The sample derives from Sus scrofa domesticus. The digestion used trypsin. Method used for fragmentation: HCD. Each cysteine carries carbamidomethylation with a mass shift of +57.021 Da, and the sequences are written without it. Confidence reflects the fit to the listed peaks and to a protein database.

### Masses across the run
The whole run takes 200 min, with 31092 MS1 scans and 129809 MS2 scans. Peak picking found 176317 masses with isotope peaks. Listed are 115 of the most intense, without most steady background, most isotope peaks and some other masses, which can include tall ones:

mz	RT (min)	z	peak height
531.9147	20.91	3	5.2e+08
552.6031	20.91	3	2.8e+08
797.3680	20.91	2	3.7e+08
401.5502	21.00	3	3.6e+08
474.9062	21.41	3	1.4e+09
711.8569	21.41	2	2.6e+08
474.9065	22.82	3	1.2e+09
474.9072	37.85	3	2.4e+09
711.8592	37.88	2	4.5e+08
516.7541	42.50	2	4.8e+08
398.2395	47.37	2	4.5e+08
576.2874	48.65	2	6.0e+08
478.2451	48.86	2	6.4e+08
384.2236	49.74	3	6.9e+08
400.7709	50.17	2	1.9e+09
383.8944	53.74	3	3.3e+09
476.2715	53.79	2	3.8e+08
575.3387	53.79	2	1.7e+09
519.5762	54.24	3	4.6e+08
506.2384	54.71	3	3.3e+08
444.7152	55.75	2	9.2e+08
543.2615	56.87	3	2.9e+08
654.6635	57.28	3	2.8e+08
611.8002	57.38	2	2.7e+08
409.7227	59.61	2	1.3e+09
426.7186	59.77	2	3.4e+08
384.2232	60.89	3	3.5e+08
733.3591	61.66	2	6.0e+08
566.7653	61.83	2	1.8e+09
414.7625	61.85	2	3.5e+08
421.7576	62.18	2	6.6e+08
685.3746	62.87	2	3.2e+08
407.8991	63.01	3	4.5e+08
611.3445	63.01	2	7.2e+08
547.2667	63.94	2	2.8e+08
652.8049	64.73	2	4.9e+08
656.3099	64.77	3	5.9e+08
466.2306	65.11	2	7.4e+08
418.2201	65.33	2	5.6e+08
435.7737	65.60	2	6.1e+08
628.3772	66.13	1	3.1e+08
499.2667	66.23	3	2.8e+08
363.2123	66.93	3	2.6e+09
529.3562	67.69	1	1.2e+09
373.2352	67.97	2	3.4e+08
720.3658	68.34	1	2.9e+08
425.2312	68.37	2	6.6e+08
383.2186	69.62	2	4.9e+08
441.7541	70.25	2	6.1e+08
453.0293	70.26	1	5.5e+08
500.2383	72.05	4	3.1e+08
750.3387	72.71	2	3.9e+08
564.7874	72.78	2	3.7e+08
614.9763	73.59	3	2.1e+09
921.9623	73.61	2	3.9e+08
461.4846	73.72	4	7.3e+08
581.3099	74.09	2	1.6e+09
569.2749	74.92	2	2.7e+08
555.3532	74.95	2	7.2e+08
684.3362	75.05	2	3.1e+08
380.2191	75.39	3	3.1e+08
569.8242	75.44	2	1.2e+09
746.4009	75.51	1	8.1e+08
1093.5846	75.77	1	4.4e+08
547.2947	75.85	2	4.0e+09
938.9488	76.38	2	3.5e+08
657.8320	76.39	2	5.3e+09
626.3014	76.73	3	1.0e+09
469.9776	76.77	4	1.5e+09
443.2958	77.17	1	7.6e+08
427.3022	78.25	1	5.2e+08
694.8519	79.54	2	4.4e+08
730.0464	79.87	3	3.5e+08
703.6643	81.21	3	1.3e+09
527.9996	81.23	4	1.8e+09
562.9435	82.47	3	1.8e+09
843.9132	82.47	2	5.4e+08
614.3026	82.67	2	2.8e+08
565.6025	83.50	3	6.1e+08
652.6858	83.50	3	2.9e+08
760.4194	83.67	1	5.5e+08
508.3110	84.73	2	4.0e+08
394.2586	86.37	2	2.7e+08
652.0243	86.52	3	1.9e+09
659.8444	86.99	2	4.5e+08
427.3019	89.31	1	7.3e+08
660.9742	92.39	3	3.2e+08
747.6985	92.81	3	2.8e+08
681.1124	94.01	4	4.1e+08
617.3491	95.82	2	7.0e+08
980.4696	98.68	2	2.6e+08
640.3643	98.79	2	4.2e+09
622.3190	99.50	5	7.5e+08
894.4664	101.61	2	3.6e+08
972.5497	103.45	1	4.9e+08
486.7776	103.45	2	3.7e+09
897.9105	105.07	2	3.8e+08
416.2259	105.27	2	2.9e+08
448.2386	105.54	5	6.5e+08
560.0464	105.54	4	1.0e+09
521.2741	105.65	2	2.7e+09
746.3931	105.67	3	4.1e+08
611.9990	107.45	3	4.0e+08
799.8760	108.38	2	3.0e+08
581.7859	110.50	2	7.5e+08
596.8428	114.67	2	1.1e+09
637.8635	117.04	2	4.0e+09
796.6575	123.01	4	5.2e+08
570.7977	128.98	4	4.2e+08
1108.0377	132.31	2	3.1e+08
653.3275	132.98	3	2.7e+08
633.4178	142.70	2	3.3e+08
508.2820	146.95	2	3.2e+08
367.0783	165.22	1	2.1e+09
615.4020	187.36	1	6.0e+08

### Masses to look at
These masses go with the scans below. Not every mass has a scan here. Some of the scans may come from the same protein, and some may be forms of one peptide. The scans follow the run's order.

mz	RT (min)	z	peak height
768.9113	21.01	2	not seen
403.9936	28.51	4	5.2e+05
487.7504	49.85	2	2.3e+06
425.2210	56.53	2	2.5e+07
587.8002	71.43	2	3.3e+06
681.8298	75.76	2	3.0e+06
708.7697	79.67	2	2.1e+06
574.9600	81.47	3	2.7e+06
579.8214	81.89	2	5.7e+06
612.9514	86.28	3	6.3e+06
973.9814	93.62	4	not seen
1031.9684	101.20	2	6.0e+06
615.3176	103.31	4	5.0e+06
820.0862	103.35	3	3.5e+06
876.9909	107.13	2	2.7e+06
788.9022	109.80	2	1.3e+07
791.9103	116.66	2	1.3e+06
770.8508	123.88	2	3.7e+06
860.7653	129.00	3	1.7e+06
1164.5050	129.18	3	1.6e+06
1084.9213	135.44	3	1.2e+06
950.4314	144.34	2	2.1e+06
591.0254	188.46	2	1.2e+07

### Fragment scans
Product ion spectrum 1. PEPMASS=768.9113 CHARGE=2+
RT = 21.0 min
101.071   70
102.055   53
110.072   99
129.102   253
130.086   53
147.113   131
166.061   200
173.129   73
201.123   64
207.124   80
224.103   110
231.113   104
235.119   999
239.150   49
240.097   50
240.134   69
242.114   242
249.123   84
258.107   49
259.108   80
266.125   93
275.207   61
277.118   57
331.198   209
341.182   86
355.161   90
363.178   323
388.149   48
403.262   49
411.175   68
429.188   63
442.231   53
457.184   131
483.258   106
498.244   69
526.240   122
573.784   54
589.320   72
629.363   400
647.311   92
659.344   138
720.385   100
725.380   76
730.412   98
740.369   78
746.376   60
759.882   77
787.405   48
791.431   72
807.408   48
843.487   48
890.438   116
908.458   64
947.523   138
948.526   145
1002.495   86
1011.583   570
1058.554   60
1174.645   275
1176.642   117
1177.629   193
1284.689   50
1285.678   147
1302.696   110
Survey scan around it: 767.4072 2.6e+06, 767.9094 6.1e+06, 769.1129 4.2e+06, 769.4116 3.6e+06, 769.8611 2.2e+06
Leading candidate: PHQYPALTPEQKK
Reliability: 99%
Competing matches: nothing close
Fragment annotation: b2 = 235.119, y9 = 1011.583, y5 = 629.363, b3 = 363.178, y10 = 1174.645, y1-18 = 129.102, y11-17 = 1285.678, y1 = 147.113, b4 = 526.240, y11 = 1302.696, PEQK internal = 483.258, y12^2 = 720.385, immonium H = 110.072, y6 = 730.412, HQ internal = 266.125, PEQ internal = 355.161, a2 = 207.124, immonium Q = 101.071, a4 = 498.244, b8 = 908.458, HQY internal = 429.188, y2 = 275.207, immonium E = 102.055, y1-17 = 130.086, y11-18 = 1284.689, EQ-18 internal = 240.097, y3 = 403.262, EQ internal = 258.107, y7 = 843.487, b7 = 807.408

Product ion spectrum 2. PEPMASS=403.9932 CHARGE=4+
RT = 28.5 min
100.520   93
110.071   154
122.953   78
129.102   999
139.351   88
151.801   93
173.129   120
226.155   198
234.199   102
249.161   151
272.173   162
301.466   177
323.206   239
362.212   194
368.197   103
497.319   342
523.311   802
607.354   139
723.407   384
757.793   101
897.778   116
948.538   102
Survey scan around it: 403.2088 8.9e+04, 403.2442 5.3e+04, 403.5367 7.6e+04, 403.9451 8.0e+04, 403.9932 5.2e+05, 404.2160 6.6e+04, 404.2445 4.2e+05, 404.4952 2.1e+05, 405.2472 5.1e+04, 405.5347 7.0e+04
Leading candidate: LSAKPAPPKPEPRPK
Reliability: 45%
Competing matches: LSAKPAPPKPEPKPR (40%)
Another sequence also explains some of the peaks.
Fragment annotation for the first candidate: y1-18 = 129.102, y9^2 = 523.311, y6 = 723.407, y4 = 497.319, PPK internal = 323.206, y2-18 = 226.155, y6^2 = 362.212, b5^2 = 249.161, b12^2 = 607.354, a2 = 173.129

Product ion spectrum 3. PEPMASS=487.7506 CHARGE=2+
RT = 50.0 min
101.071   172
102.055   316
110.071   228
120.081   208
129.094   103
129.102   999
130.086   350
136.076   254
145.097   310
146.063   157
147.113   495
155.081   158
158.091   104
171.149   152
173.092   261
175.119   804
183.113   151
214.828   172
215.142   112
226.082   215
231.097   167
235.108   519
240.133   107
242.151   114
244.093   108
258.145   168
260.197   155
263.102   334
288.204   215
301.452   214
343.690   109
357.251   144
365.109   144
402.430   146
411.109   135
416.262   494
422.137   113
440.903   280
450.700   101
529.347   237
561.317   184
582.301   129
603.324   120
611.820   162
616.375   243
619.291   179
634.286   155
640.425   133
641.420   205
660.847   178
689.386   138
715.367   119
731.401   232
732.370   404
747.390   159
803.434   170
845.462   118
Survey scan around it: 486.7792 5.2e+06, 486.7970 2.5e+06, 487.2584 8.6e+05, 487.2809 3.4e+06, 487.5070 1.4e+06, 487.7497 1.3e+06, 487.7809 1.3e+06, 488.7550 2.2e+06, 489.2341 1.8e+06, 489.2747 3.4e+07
Leading candidate: ENDSIQIR
Reliability: 99%
Competing matches: nothing close
Fragment annotation: y1 = 175.119, y3 = 416.262, a1 = 102.055, y5 = 616.375, y4 = 529.347, y6 = 731.401, y2 = 288.204, b2-18 = 226.082, immonium Q = 101.071, b2 = 244.093, y1-17 = 158.091

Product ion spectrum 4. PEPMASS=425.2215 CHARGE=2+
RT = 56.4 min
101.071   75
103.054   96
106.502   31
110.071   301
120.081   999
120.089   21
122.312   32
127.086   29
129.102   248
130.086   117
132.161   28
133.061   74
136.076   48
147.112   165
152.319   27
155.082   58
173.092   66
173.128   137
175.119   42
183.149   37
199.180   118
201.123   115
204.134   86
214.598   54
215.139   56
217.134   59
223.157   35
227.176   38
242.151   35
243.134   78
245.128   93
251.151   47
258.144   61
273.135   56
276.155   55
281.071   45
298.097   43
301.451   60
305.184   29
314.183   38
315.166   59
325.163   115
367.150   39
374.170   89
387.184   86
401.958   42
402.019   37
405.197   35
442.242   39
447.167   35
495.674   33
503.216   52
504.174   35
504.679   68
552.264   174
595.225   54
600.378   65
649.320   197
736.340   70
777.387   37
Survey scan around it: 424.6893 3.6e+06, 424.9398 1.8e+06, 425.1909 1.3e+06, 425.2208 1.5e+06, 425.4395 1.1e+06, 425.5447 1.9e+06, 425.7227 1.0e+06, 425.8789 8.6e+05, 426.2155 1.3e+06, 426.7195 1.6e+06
Leading candidate: ISPFEEK
Reliability: 99%
Competing matches: nothing close
Fragment annotation: immonium F = 120.081, y1-18 = 129.102, y5 = 649.320, y4 = 552.264, y1 = 147.112, a2 = 173.128, y1-17 = 130.086, b2 = 201.123, y5^2 = 325.163, PF internal = 245.128, PFE internal = 374.170, y3-18 = 387.184, y2-18 = 258.144, PF-28 internal = 217.134, y2 = 276.155, PFEE internal = 503.216, y3 = 405.197

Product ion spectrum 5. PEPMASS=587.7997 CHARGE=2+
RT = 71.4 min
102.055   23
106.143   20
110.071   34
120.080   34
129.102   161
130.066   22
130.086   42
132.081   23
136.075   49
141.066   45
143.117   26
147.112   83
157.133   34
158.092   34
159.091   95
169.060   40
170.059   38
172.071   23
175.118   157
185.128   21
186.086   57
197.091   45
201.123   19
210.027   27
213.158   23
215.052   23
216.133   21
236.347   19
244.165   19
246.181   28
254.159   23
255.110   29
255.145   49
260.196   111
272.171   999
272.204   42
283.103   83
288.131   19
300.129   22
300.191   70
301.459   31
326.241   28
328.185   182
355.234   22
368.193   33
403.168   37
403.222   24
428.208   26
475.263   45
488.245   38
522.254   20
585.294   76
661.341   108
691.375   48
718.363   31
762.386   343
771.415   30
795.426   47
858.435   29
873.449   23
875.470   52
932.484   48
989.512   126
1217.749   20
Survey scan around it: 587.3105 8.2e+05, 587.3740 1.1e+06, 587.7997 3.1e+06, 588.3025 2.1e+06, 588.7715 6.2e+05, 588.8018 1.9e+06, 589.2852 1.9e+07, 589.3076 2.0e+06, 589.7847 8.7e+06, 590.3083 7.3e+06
Leading candidate: ANGGITWNSVR
Reliability: 99%
Competing matches: nothing close
Fragment annotation: y6 = 762.386, y1 = 175.118, y9 = 989.512, y5 = 661.341, immonium W = 159.091, b4-17 = 283.103, b2 = 186.086, y7 = 875.470, y8 = 932.484, y4 = 475.263, b2-17 = 169.060, a2 = 158.092, b4 = 300.129

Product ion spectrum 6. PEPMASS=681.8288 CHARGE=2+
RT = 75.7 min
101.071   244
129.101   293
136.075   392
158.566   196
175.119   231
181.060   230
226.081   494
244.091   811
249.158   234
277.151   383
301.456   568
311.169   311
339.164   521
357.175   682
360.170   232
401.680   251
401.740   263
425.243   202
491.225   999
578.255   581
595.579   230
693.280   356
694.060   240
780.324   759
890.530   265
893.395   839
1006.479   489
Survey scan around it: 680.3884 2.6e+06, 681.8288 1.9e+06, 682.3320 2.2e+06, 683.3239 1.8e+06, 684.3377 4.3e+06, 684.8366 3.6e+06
Leading candidate: ENLLLSDSPSCK
Reliability: 99%
Competing matches: nothing close
Fragment annotation: y4 = 491.225, y8 = 893.395, b2 = 244.091, b3 = 357.175, y5 = 578.255, b3-18 = 339.164, b2-18 = 226.081, y9 = 1006.479, y6 = 693.280, y1-18 = 129.101

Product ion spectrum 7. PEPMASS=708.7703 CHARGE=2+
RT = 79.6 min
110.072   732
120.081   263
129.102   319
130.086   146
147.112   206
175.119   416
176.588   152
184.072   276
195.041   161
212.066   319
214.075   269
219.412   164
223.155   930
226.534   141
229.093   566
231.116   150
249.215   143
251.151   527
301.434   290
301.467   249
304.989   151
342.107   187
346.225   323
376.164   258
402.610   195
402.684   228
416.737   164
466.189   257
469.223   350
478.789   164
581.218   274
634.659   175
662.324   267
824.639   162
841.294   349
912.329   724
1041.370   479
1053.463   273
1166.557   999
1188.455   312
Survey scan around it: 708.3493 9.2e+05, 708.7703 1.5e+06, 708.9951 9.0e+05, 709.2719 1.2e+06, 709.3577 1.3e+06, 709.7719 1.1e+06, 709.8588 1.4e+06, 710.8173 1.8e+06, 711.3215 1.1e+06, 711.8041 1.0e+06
Leading candidate: NNFEAMEDCMR
Reliability: 99%
Competing matches: nothing close
Fragment annotation: y7 = 912.329, b2 = 229.093, y8 = 1041.370, y1 = 175.119, y6 = 841.294, b2-17 = 212.066, y9 = 1188.455, y4 = 581.218, immonium F = 120.081, b3 = 376.164, y3 = 466.189

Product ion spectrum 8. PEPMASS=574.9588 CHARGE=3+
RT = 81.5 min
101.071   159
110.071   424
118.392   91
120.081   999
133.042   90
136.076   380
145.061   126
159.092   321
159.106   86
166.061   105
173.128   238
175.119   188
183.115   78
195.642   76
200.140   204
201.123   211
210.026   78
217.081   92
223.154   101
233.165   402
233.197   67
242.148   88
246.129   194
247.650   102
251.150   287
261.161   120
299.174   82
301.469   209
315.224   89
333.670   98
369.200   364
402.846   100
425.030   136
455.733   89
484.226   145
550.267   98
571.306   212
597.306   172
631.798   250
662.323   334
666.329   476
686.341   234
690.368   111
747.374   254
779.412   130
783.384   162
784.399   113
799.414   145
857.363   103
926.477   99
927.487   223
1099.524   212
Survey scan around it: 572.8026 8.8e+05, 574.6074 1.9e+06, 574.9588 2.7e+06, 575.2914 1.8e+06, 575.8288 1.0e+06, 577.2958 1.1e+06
Leading candidate: FLSLYGDQIDMHRK
Reliability: 99%
Competing matches: nothing close
Fragment annotation: immonium F = 120.081, immonium H = 110.071, a2 = 233.165, immonium Y = 136.076, y10^2 = 631.798, y5 = 686.341, y7 = 927.487, y9 = 1099.524, y4 = 571.306, immonium Q = 101.071, y6 = 799.414, b2 = 261.161, y9^2 = 550.267, y7-17^2 = 455.733

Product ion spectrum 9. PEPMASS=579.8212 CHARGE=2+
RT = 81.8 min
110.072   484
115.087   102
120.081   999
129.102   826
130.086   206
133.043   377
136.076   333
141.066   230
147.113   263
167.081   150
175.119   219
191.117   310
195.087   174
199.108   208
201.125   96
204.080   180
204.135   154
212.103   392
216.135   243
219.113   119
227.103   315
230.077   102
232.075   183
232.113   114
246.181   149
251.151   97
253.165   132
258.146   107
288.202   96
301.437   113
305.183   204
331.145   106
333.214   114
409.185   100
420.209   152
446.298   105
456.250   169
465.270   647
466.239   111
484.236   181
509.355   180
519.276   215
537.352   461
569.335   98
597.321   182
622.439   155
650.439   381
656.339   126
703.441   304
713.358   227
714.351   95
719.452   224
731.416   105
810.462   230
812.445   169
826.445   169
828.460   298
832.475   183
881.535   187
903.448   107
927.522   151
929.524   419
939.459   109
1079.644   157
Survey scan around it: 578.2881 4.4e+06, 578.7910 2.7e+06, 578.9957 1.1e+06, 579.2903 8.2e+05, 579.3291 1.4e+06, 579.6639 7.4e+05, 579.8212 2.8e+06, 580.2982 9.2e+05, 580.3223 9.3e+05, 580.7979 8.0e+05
Leading candidate: ASAPESGLLSKV
Reliability: 99%
Competing matches: nothing close
Fragment annotation: y9^2 = 465.270, y9 = 929.524, b3-18 = 212.103, y7 = 703.441, b2-18 = 141.066, b8 = 713.358, y8 = 832.475, b9 = 826.445, y2 = 246.181, y3 = 333.214, SGL internal = 258.146, y4 = 446.298
Likely also present: LRAPVICVLGHVDTGK/3 at m/z 579.00, with y1 = 147.113, y2 = 204.135, y3 = 305.183, y4 = 420.209, y5 = 519.276, b5 = 537.352, b6 = 650.439, y6 = 656.339, b10 = 1079.644

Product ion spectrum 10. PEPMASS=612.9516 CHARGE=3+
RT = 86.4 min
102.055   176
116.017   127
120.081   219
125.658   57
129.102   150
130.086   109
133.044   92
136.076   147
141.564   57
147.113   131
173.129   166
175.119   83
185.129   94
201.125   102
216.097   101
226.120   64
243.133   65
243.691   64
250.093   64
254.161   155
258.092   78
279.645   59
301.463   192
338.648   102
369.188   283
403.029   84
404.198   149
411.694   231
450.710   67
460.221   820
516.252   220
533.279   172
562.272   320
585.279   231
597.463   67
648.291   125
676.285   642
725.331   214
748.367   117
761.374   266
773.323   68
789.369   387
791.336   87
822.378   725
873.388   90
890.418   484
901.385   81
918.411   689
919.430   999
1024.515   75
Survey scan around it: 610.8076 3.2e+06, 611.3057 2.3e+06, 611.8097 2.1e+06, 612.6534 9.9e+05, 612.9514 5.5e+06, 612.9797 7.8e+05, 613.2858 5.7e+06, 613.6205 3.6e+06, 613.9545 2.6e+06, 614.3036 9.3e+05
Leading candidate: RPDFCLEPPYTGPCK
Reliability: 99%
Competing matches: nothing close
Fragment annotation: y8 = 919.430, y8^2 = 460.221, y7 = 822.378, b7 = 918.411, b5 = 676.285, a7 = 890.418, b6 = 789.369, y5 = 562.272, b3 = 369.188, a6 = 761.374, y7^2 = 411.694, b4 = 516.252, immonium F = 120.081, y6 = 725.331, immonium E = 102.055, b2 = 254.161, y1-18 = 129.102, y3 = 404.198, immonium Y = 136.076, y1 = 147.113, a5 = 648.291, y1-17 = 130.086, b5^2 = 338.648, immonium C(cam) = 133.044, b7-17 = 901.385, PC internal = 258.092, b7-18^2 = 450.710, LE internal = 243.133

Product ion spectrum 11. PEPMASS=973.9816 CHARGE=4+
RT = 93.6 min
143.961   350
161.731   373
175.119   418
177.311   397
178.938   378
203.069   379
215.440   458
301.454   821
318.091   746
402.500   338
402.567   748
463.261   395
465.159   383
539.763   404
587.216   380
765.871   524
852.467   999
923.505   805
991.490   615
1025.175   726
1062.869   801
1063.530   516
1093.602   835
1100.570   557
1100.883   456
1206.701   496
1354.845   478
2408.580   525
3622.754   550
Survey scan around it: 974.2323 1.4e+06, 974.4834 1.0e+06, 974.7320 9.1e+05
Leading candidate: SDDFELLCLDGTRKPVTEAQNCHLAVAPSHAVVSR
Reliability: 90%
Competing matches: nothing close
Fragment annotation: y8 = 852.467, y11 = 1093.602, y9 = 923.505, y29^3 = 1062.869, b3 = 318.091, y28^3 = 1025.175, y30^3 = 1100.570, y12 = 1206.701, y1 = 175.119, b4 = 465.159, b2 = 203.069

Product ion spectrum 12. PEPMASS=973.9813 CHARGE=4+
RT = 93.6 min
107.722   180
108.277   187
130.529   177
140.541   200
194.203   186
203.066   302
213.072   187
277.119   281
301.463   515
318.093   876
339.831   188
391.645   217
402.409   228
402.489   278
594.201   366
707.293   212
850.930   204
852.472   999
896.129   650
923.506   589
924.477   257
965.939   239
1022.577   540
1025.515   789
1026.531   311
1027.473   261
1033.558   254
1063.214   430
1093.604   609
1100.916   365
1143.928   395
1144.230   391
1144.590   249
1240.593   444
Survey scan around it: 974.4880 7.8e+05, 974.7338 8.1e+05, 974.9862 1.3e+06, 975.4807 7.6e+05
The same precursor as scan 11 and at about the same time. The peaks in common include scan 11's b2, b3, y8, y9 and y11.
Leading candidate: SDDFELLCLDGTRKPVTEAQNCHLAVAPSHAVVSR
Reliability: 60%
Competing matches: nothing close
Fragment annotation: y8 = 852.472, b3 = 318.093, y11 = 1093.604, y9 = 923.506, y10 = 1022.577, b5 = 594.201, b2 = 203.066, b6 = 707.293

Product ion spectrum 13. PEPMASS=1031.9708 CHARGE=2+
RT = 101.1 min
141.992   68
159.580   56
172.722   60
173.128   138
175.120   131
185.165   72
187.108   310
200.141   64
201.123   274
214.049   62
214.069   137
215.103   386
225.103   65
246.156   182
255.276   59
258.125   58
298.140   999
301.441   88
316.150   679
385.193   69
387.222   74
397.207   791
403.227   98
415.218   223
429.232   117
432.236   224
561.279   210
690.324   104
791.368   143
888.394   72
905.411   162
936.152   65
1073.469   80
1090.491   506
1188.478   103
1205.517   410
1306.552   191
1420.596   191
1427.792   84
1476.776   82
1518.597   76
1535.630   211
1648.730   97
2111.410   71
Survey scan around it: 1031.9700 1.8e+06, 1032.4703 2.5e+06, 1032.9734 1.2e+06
Leading candidate: DVTVLDNTN[+0.9840]GQNTEEWAR
Reliability: 99%
Competing matches: nothing close
Fragment annotation: b3-18 = 298.140, b4-18 = 397.207, b3 = 316.150, y9 = 1090.491, y10 = 1205.517, b2 = 215.103, a2 = 187.108, VT internal = 201.123, y3 = 432.236, b4 = 415.218, y13 = 1535.630, y4 = 561.279, y12 = 1420.596, y2 = 246.156, y7 = 905.411, y6 = 791.368, VT-28 internal = 173.128, y1 = 175.120, TVLD internal = 429.232, y5 = 690.324, y14 = 1648.730, y9-17 = 1073.469, y13-17 = 1518.597, a4 = 387.222, WA internal = 258.125

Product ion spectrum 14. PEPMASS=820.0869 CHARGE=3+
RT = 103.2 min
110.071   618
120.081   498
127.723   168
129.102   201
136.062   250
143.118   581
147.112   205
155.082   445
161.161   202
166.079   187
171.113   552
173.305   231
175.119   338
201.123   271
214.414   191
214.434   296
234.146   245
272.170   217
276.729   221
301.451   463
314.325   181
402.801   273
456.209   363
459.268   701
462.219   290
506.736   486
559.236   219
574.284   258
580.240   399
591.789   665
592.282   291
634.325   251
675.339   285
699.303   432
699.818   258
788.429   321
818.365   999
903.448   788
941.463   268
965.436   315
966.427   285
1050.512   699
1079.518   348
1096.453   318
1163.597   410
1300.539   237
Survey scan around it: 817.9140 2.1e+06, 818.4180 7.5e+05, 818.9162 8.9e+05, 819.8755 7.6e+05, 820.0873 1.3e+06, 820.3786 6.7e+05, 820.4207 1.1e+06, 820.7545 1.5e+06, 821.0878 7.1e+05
Leading candidate: AVTPAHPANHADIIFDITDGNLR
Reliability: 99%
Competing matches: nothing close
Fragment annotation: y8 = 903.448, y4 = 459.268, y9 = 1050.512, b12^2 = 591.789, immonium H = 110.071, a2 = 143.118, b2 = 171.113, immonium F = 120.081, y10 = 1163.597, y1 = 175.119, y7 = 788.429, y6 = 675.339, VT internal = 201.123, y17^2 = 941.463, y5 = 574.284

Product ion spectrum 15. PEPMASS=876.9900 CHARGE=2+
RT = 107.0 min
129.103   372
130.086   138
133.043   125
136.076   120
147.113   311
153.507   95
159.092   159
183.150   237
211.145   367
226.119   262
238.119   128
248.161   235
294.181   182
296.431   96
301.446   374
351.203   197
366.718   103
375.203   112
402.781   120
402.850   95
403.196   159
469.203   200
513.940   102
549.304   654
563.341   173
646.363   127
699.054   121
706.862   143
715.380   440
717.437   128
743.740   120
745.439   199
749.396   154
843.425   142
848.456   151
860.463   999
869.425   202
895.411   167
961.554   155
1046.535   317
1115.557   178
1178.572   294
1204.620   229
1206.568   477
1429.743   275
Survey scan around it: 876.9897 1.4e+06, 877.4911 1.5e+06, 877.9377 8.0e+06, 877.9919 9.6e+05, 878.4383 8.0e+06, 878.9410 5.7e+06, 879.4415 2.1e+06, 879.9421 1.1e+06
Leading candidate: LPLPQNEIVADTTLTK
Reliability: 99%
Competing matches: nothing close
Fragment annotation: y13^2 = 715.380, y1-18 = 129.103, b2 = 211.145, y1 = 147.113, y13 = 1429.743, a2 = 183.150, y2 = 248.161, y11 = 1204.620, PQNE internal = 469.203, y5 = 563.341, y9 = 961.554, y7 = 749.396, y8 = 848.456, y13-17^2 = 706.862, y1-17 = 130.086, b6-17 = 646.363
Likely also present: RTIQFVDWCPTGFK/2 at m/z 877.94, with y2 = 294.181, y3 = 351.203, y5 = 549.304, b6 = 745.439, b7 = 860.463, y7 = 895.411, b8 = 1046.535, b9 = 1206.568

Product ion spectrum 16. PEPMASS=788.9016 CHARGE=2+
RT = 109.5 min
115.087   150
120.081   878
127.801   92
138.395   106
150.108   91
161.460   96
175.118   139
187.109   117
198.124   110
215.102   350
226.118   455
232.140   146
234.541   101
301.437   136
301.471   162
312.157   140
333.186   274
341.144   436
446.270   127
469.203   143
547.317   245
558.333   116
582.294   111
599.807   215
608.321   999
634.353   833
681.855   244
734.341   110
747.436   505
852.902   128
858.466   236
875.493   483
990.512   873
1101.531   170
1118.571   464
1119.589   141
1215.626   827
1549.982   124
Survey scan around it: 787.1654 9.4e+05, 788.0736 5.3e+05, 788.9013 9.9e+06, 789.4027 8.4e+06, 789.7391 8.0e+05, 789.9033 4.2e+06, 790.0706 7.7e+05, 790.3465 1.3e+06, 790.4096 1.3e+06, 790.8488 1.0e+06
Leading candidate: VDFPQDQLSTLTGR
Reliability: 99%
Competing matches: nothing close
Fragment annotation: y11^2 = 608.321, immonium F = 120.081, y9 = 990.512, y6 = 634.353, y11 = 1215.626, y7 = 747.436, y8 = 875.493, y10 = 1118.571, PQ internal = 226.118, PQD internal = 341.144, b2 = 215.102, y3 = 333.186, y5 = 547.317, y12^2 = 681.855, y8-17 = 858.466, y11-17^2 = 599.807, y2 = 232.140, PQDQ internal = 469.203, y1 = 175.118, y4 = 446.270, a2 = 187.109, PQ-28 internal = 198.124

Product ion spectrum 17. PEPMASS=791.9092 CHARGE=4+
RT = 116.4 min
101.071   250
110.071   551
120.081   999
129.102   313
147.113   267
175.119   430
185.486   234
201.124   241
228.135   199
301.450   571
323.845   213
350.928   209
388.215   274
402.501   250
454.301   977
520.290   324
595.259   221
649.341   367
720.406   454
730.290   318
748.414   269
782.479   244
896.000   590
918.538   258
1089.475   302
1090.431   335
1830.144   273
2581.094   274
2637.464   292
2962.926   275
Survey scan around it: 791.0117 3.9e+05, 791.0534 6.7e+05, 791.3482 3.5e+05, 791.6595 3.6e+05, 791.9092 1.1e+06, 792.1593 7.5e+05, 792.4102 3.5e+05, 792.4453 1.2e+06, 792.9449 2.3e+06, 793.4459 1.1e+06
Leading candidate: SCRPNDVTCVLAPVHTISHTVVSLPTFR picked at isotope +1
Reliability: 90%
Competing matches: nothing close
Fragment annotation: immonium F = 120.081, y16^2 = 896.000, immonium H = 110.071, y6 = 720.406, y1 = 175.119, b9 = 1090.431, y4 = 520.290, b6 = 730.290, y8 = 918.538, VT internal = 201.124, b10^2 = 595.259

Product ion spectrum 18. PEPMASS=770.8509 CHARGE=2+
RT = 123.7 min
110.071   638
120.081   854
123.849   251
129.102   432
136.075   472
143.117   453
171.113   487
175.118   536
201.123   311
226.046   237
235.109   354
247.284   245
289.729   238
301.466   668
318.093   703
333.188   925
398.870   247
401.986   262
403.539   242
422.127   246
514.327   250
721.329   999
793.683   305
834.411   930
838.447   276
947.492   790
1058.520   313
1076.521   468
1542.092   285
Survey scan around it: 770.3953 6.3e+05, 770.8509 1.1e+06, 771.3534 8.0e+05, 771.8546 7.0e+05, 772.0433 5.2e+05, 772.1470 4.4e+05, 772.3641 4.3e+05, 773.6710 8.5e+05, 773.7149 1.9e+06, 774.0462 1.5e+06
Leading candidate: SDDFELLCLDGTR
Reliability: 99%
Competing matches: nothing close
Fragment annotation: y6 = 721.329, y7 = 834.411, y3 = 333.188, immonium F = 120.081, y8 = 947.492, b3 = 318.093, y1 = 175.118, y9 = 1076.521, y9-18 = 1058.520

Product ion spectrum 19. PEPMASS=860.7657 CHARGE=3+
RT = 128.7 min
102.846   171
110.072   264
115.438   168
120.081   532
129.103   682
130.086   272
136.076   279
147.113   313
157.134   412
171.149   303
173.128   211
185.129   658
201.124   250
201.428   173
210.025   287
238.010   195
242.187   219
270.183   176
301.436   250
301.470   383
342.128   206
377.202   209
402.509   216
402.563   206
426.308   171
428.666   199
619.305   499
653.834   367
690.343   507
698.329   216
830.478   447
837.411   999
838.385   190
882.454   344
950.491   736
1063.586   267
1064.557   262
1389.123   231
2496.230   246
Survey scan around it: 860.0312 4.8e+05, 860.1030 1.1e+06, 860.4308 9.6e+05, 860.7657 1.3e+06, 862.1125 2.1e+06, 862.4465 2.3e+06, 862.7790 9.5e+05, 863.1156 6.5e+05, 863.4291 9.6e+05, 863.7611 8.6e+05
Leading candidate: AILKDPEDPTQCFLLFANQTEK picked at isotope +2
Reliability: 85%
Competing matches: nothing close
Fragment annotation: y7 = 837.411, y8 = 950.491, y1-18 = 129.103, b2 = 185.129, immonium F = 120.081, y6 = 690.343, y5 = 619.305, a2 = 157.134, b8 = 882.454, y1 = 147.113, y1-17 = 130.086, y9 = 1063.586, LK internal = 242.187, y3 = 377.202, DPE internal = 342.128, b4 = 426.308

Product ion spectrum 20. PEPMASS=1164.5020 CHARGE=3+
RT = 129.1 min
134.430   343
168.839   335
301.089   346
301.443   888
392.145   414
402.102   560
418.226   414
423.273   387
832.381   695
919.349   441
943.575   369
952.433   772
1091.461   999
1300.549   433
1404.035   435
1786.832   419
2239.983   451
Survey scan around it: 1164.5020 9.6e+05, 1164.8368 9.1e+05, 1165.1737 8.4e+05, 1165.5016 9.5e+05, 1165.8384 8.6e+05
Leading candidate: FDEFFSQSCAPGSQPGSNLCALCVGNDQGVDK
Reliability: 60%
Competing matches: nothing close
Fragment annotation: y10 = 1091.461, y18^2 = 952.433, y8 = 832.381, b3 = 392.145, y4 = 418.226

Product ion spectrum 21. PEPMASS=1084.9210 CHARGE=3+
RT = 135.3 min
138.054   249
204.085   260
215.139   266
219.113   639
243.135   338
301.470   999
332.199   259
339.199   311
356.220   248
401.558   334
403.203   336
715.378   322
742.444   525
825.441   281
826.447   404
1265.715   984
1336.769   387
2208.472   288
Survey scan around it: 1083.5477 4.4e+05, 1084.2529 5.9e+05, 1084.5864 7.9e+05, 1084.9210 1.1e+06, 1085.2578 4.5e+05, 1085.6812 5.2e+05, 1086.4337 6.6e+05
Leading candidate: AFLADPSAFVAAAPVAAATTAAPAAAAAAPAKVEAK picked at isotope +2
Reliability: 60%
Competing matches: nothing close
Fragment annotation: y14 = 1265.715, b2 = 219.113, y7 = 742.444, y15 = 1336.769, b3 = 332.199

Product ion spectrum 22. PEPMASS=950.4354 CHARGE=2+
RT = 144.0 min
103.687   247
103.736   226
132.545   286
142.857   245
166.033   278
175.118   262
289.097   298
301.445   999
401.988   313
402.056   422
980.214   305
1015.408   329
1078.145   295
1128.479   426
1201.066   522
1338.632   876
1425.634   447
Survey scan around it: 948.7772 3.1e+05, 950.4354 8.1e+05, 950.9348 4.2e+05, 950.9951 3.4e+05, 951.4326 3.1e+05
Leading candidate: QCSVSPLLEACAFMMR
Reliability: 90%
Competing matches: nothing close
Fragment annotation: y11 = 1338.632, y9 = 1128.479, y8 = 1015.408, b2 = 289.097, y1 = 175.118

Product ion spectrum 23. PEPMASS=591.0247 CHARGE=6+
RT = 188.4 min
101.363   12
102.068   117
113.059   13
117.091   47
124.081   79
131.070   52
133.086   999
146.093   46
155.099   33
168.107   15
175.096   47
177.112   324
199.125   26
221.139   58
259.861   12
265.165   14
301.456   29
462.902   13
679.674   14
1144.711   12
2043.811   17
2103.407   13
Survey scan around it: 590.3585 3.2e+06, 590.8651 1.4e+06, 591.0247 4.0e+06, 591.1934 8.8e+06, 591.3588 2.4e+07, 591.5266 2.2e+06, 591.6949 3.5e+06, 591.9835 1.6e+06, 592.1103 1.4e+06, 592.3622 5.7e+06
Leading candidate: no peptide assigned

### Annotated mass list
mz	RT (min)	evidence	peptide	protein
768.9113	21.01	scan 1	PHQYPALTPEQKK	ALDOA
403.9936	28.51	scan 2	LSAKPAPPKPEPRPK (only a guess)	-
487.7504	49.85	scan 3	ENDSIQIR	ROCK2
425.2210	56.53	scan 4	ISPFEEK	MDH2
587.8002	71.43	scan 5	ANGGITWNSVR	LTF
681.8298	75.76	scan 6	ENLLLSDSPSCK	ROCK2
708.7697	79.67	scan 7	NNFEAMEDCMR	Aprotinin (B0LXF7)
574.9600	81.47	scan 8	FLSLYGDQIDMHRK	ISOC1
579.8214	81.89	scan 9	ASAPESGLLSKV	ISOC1
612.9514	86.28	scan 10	RPDFCLEPPYTGPCK	Aprotinin (B0LXF7)
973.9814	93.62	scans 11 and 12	SDDFELLCLDGTRKPVTEAQNCHLAVAPSHAVVSR	LTF
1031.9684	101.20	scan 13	DVTVLDNTN[+0.9840]GQNTEEWAR	LTF
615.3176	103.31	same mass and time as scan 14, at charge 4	AVTPAHPANHADIIFDITDGNLR	FBLN1
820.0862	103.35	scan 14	AVTPAHPANHADIIFDITDGNLR	FBLN1
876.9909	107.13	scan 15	LPLPQNEIVADTTLTK	EML4
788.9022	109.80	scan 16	VDFPQDQLSTLTGR	MDH2
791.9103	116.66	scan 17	SCRPNDVTCVLAPVHTISHTVVSLPTFR picked at isotope +1	FBLN1
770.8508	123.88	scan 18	SDDFELLCLDGTR	LTF
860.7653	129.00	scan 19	AILKDPEDPTQCFLLFANQTEK picked at isotope +2	cytochrome-b5 reductase (A0A8D0WV32)
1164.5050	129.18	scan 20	FDEFFSQSCAPGSQPGSNLCALCVGNDQGVDK (uncertain)	LTF, if the peptide is right
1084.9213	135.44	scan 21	AFLADPSAFVAAAPVAAATTAAPAAAAAAPAKVEAK picked at isotope +2 (uncertain)	RPLP0, if the peptide is right
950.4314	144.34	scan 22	QCSVSPLLEACAFMMR	LTF
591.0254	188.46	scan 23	unlabelled	-

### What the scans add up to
- Scans 3 and 6: 2 peptides of Rho-associated protein kinase 2 (ROCK2, M3TYT0). These scans cover residues 418-437 of its 1388 residues.
- Scans 4 and 16: 2 peptides of Malate dehydrogenase, mitochondrial (MDH2, P00346). These scans cover residues 216-229 and 308-314 of its 338 residues.
- Scans 5, 11, 13, 18 and 22: 5 peptides of Lactotransferrin (LTF, P14632). These scans cover residues 457-467, 560-577, 581-615 and 689-704 of its 704 residues. Scans 12 and 20 may belong here too.
- Scans 7 and 10: 2 peptides of Aprotinin (B0LXF7). These scans cover residues 1-15 and 43-53 of its 58 residues.
- Scans 8 and 9: 2 peptides of Isochorismatase domain-containing protein 1 (ISOC1, A0A5G2QNV7). These scans cover residues 53-66 and 320-331 of its 331 residues.
- Scans 14 and 17: 2 peptides of Fibulin-1 (FBLN1, A0A4X1VYX8). These scans cover residues 696-723 and 736-758 of its 819 residues.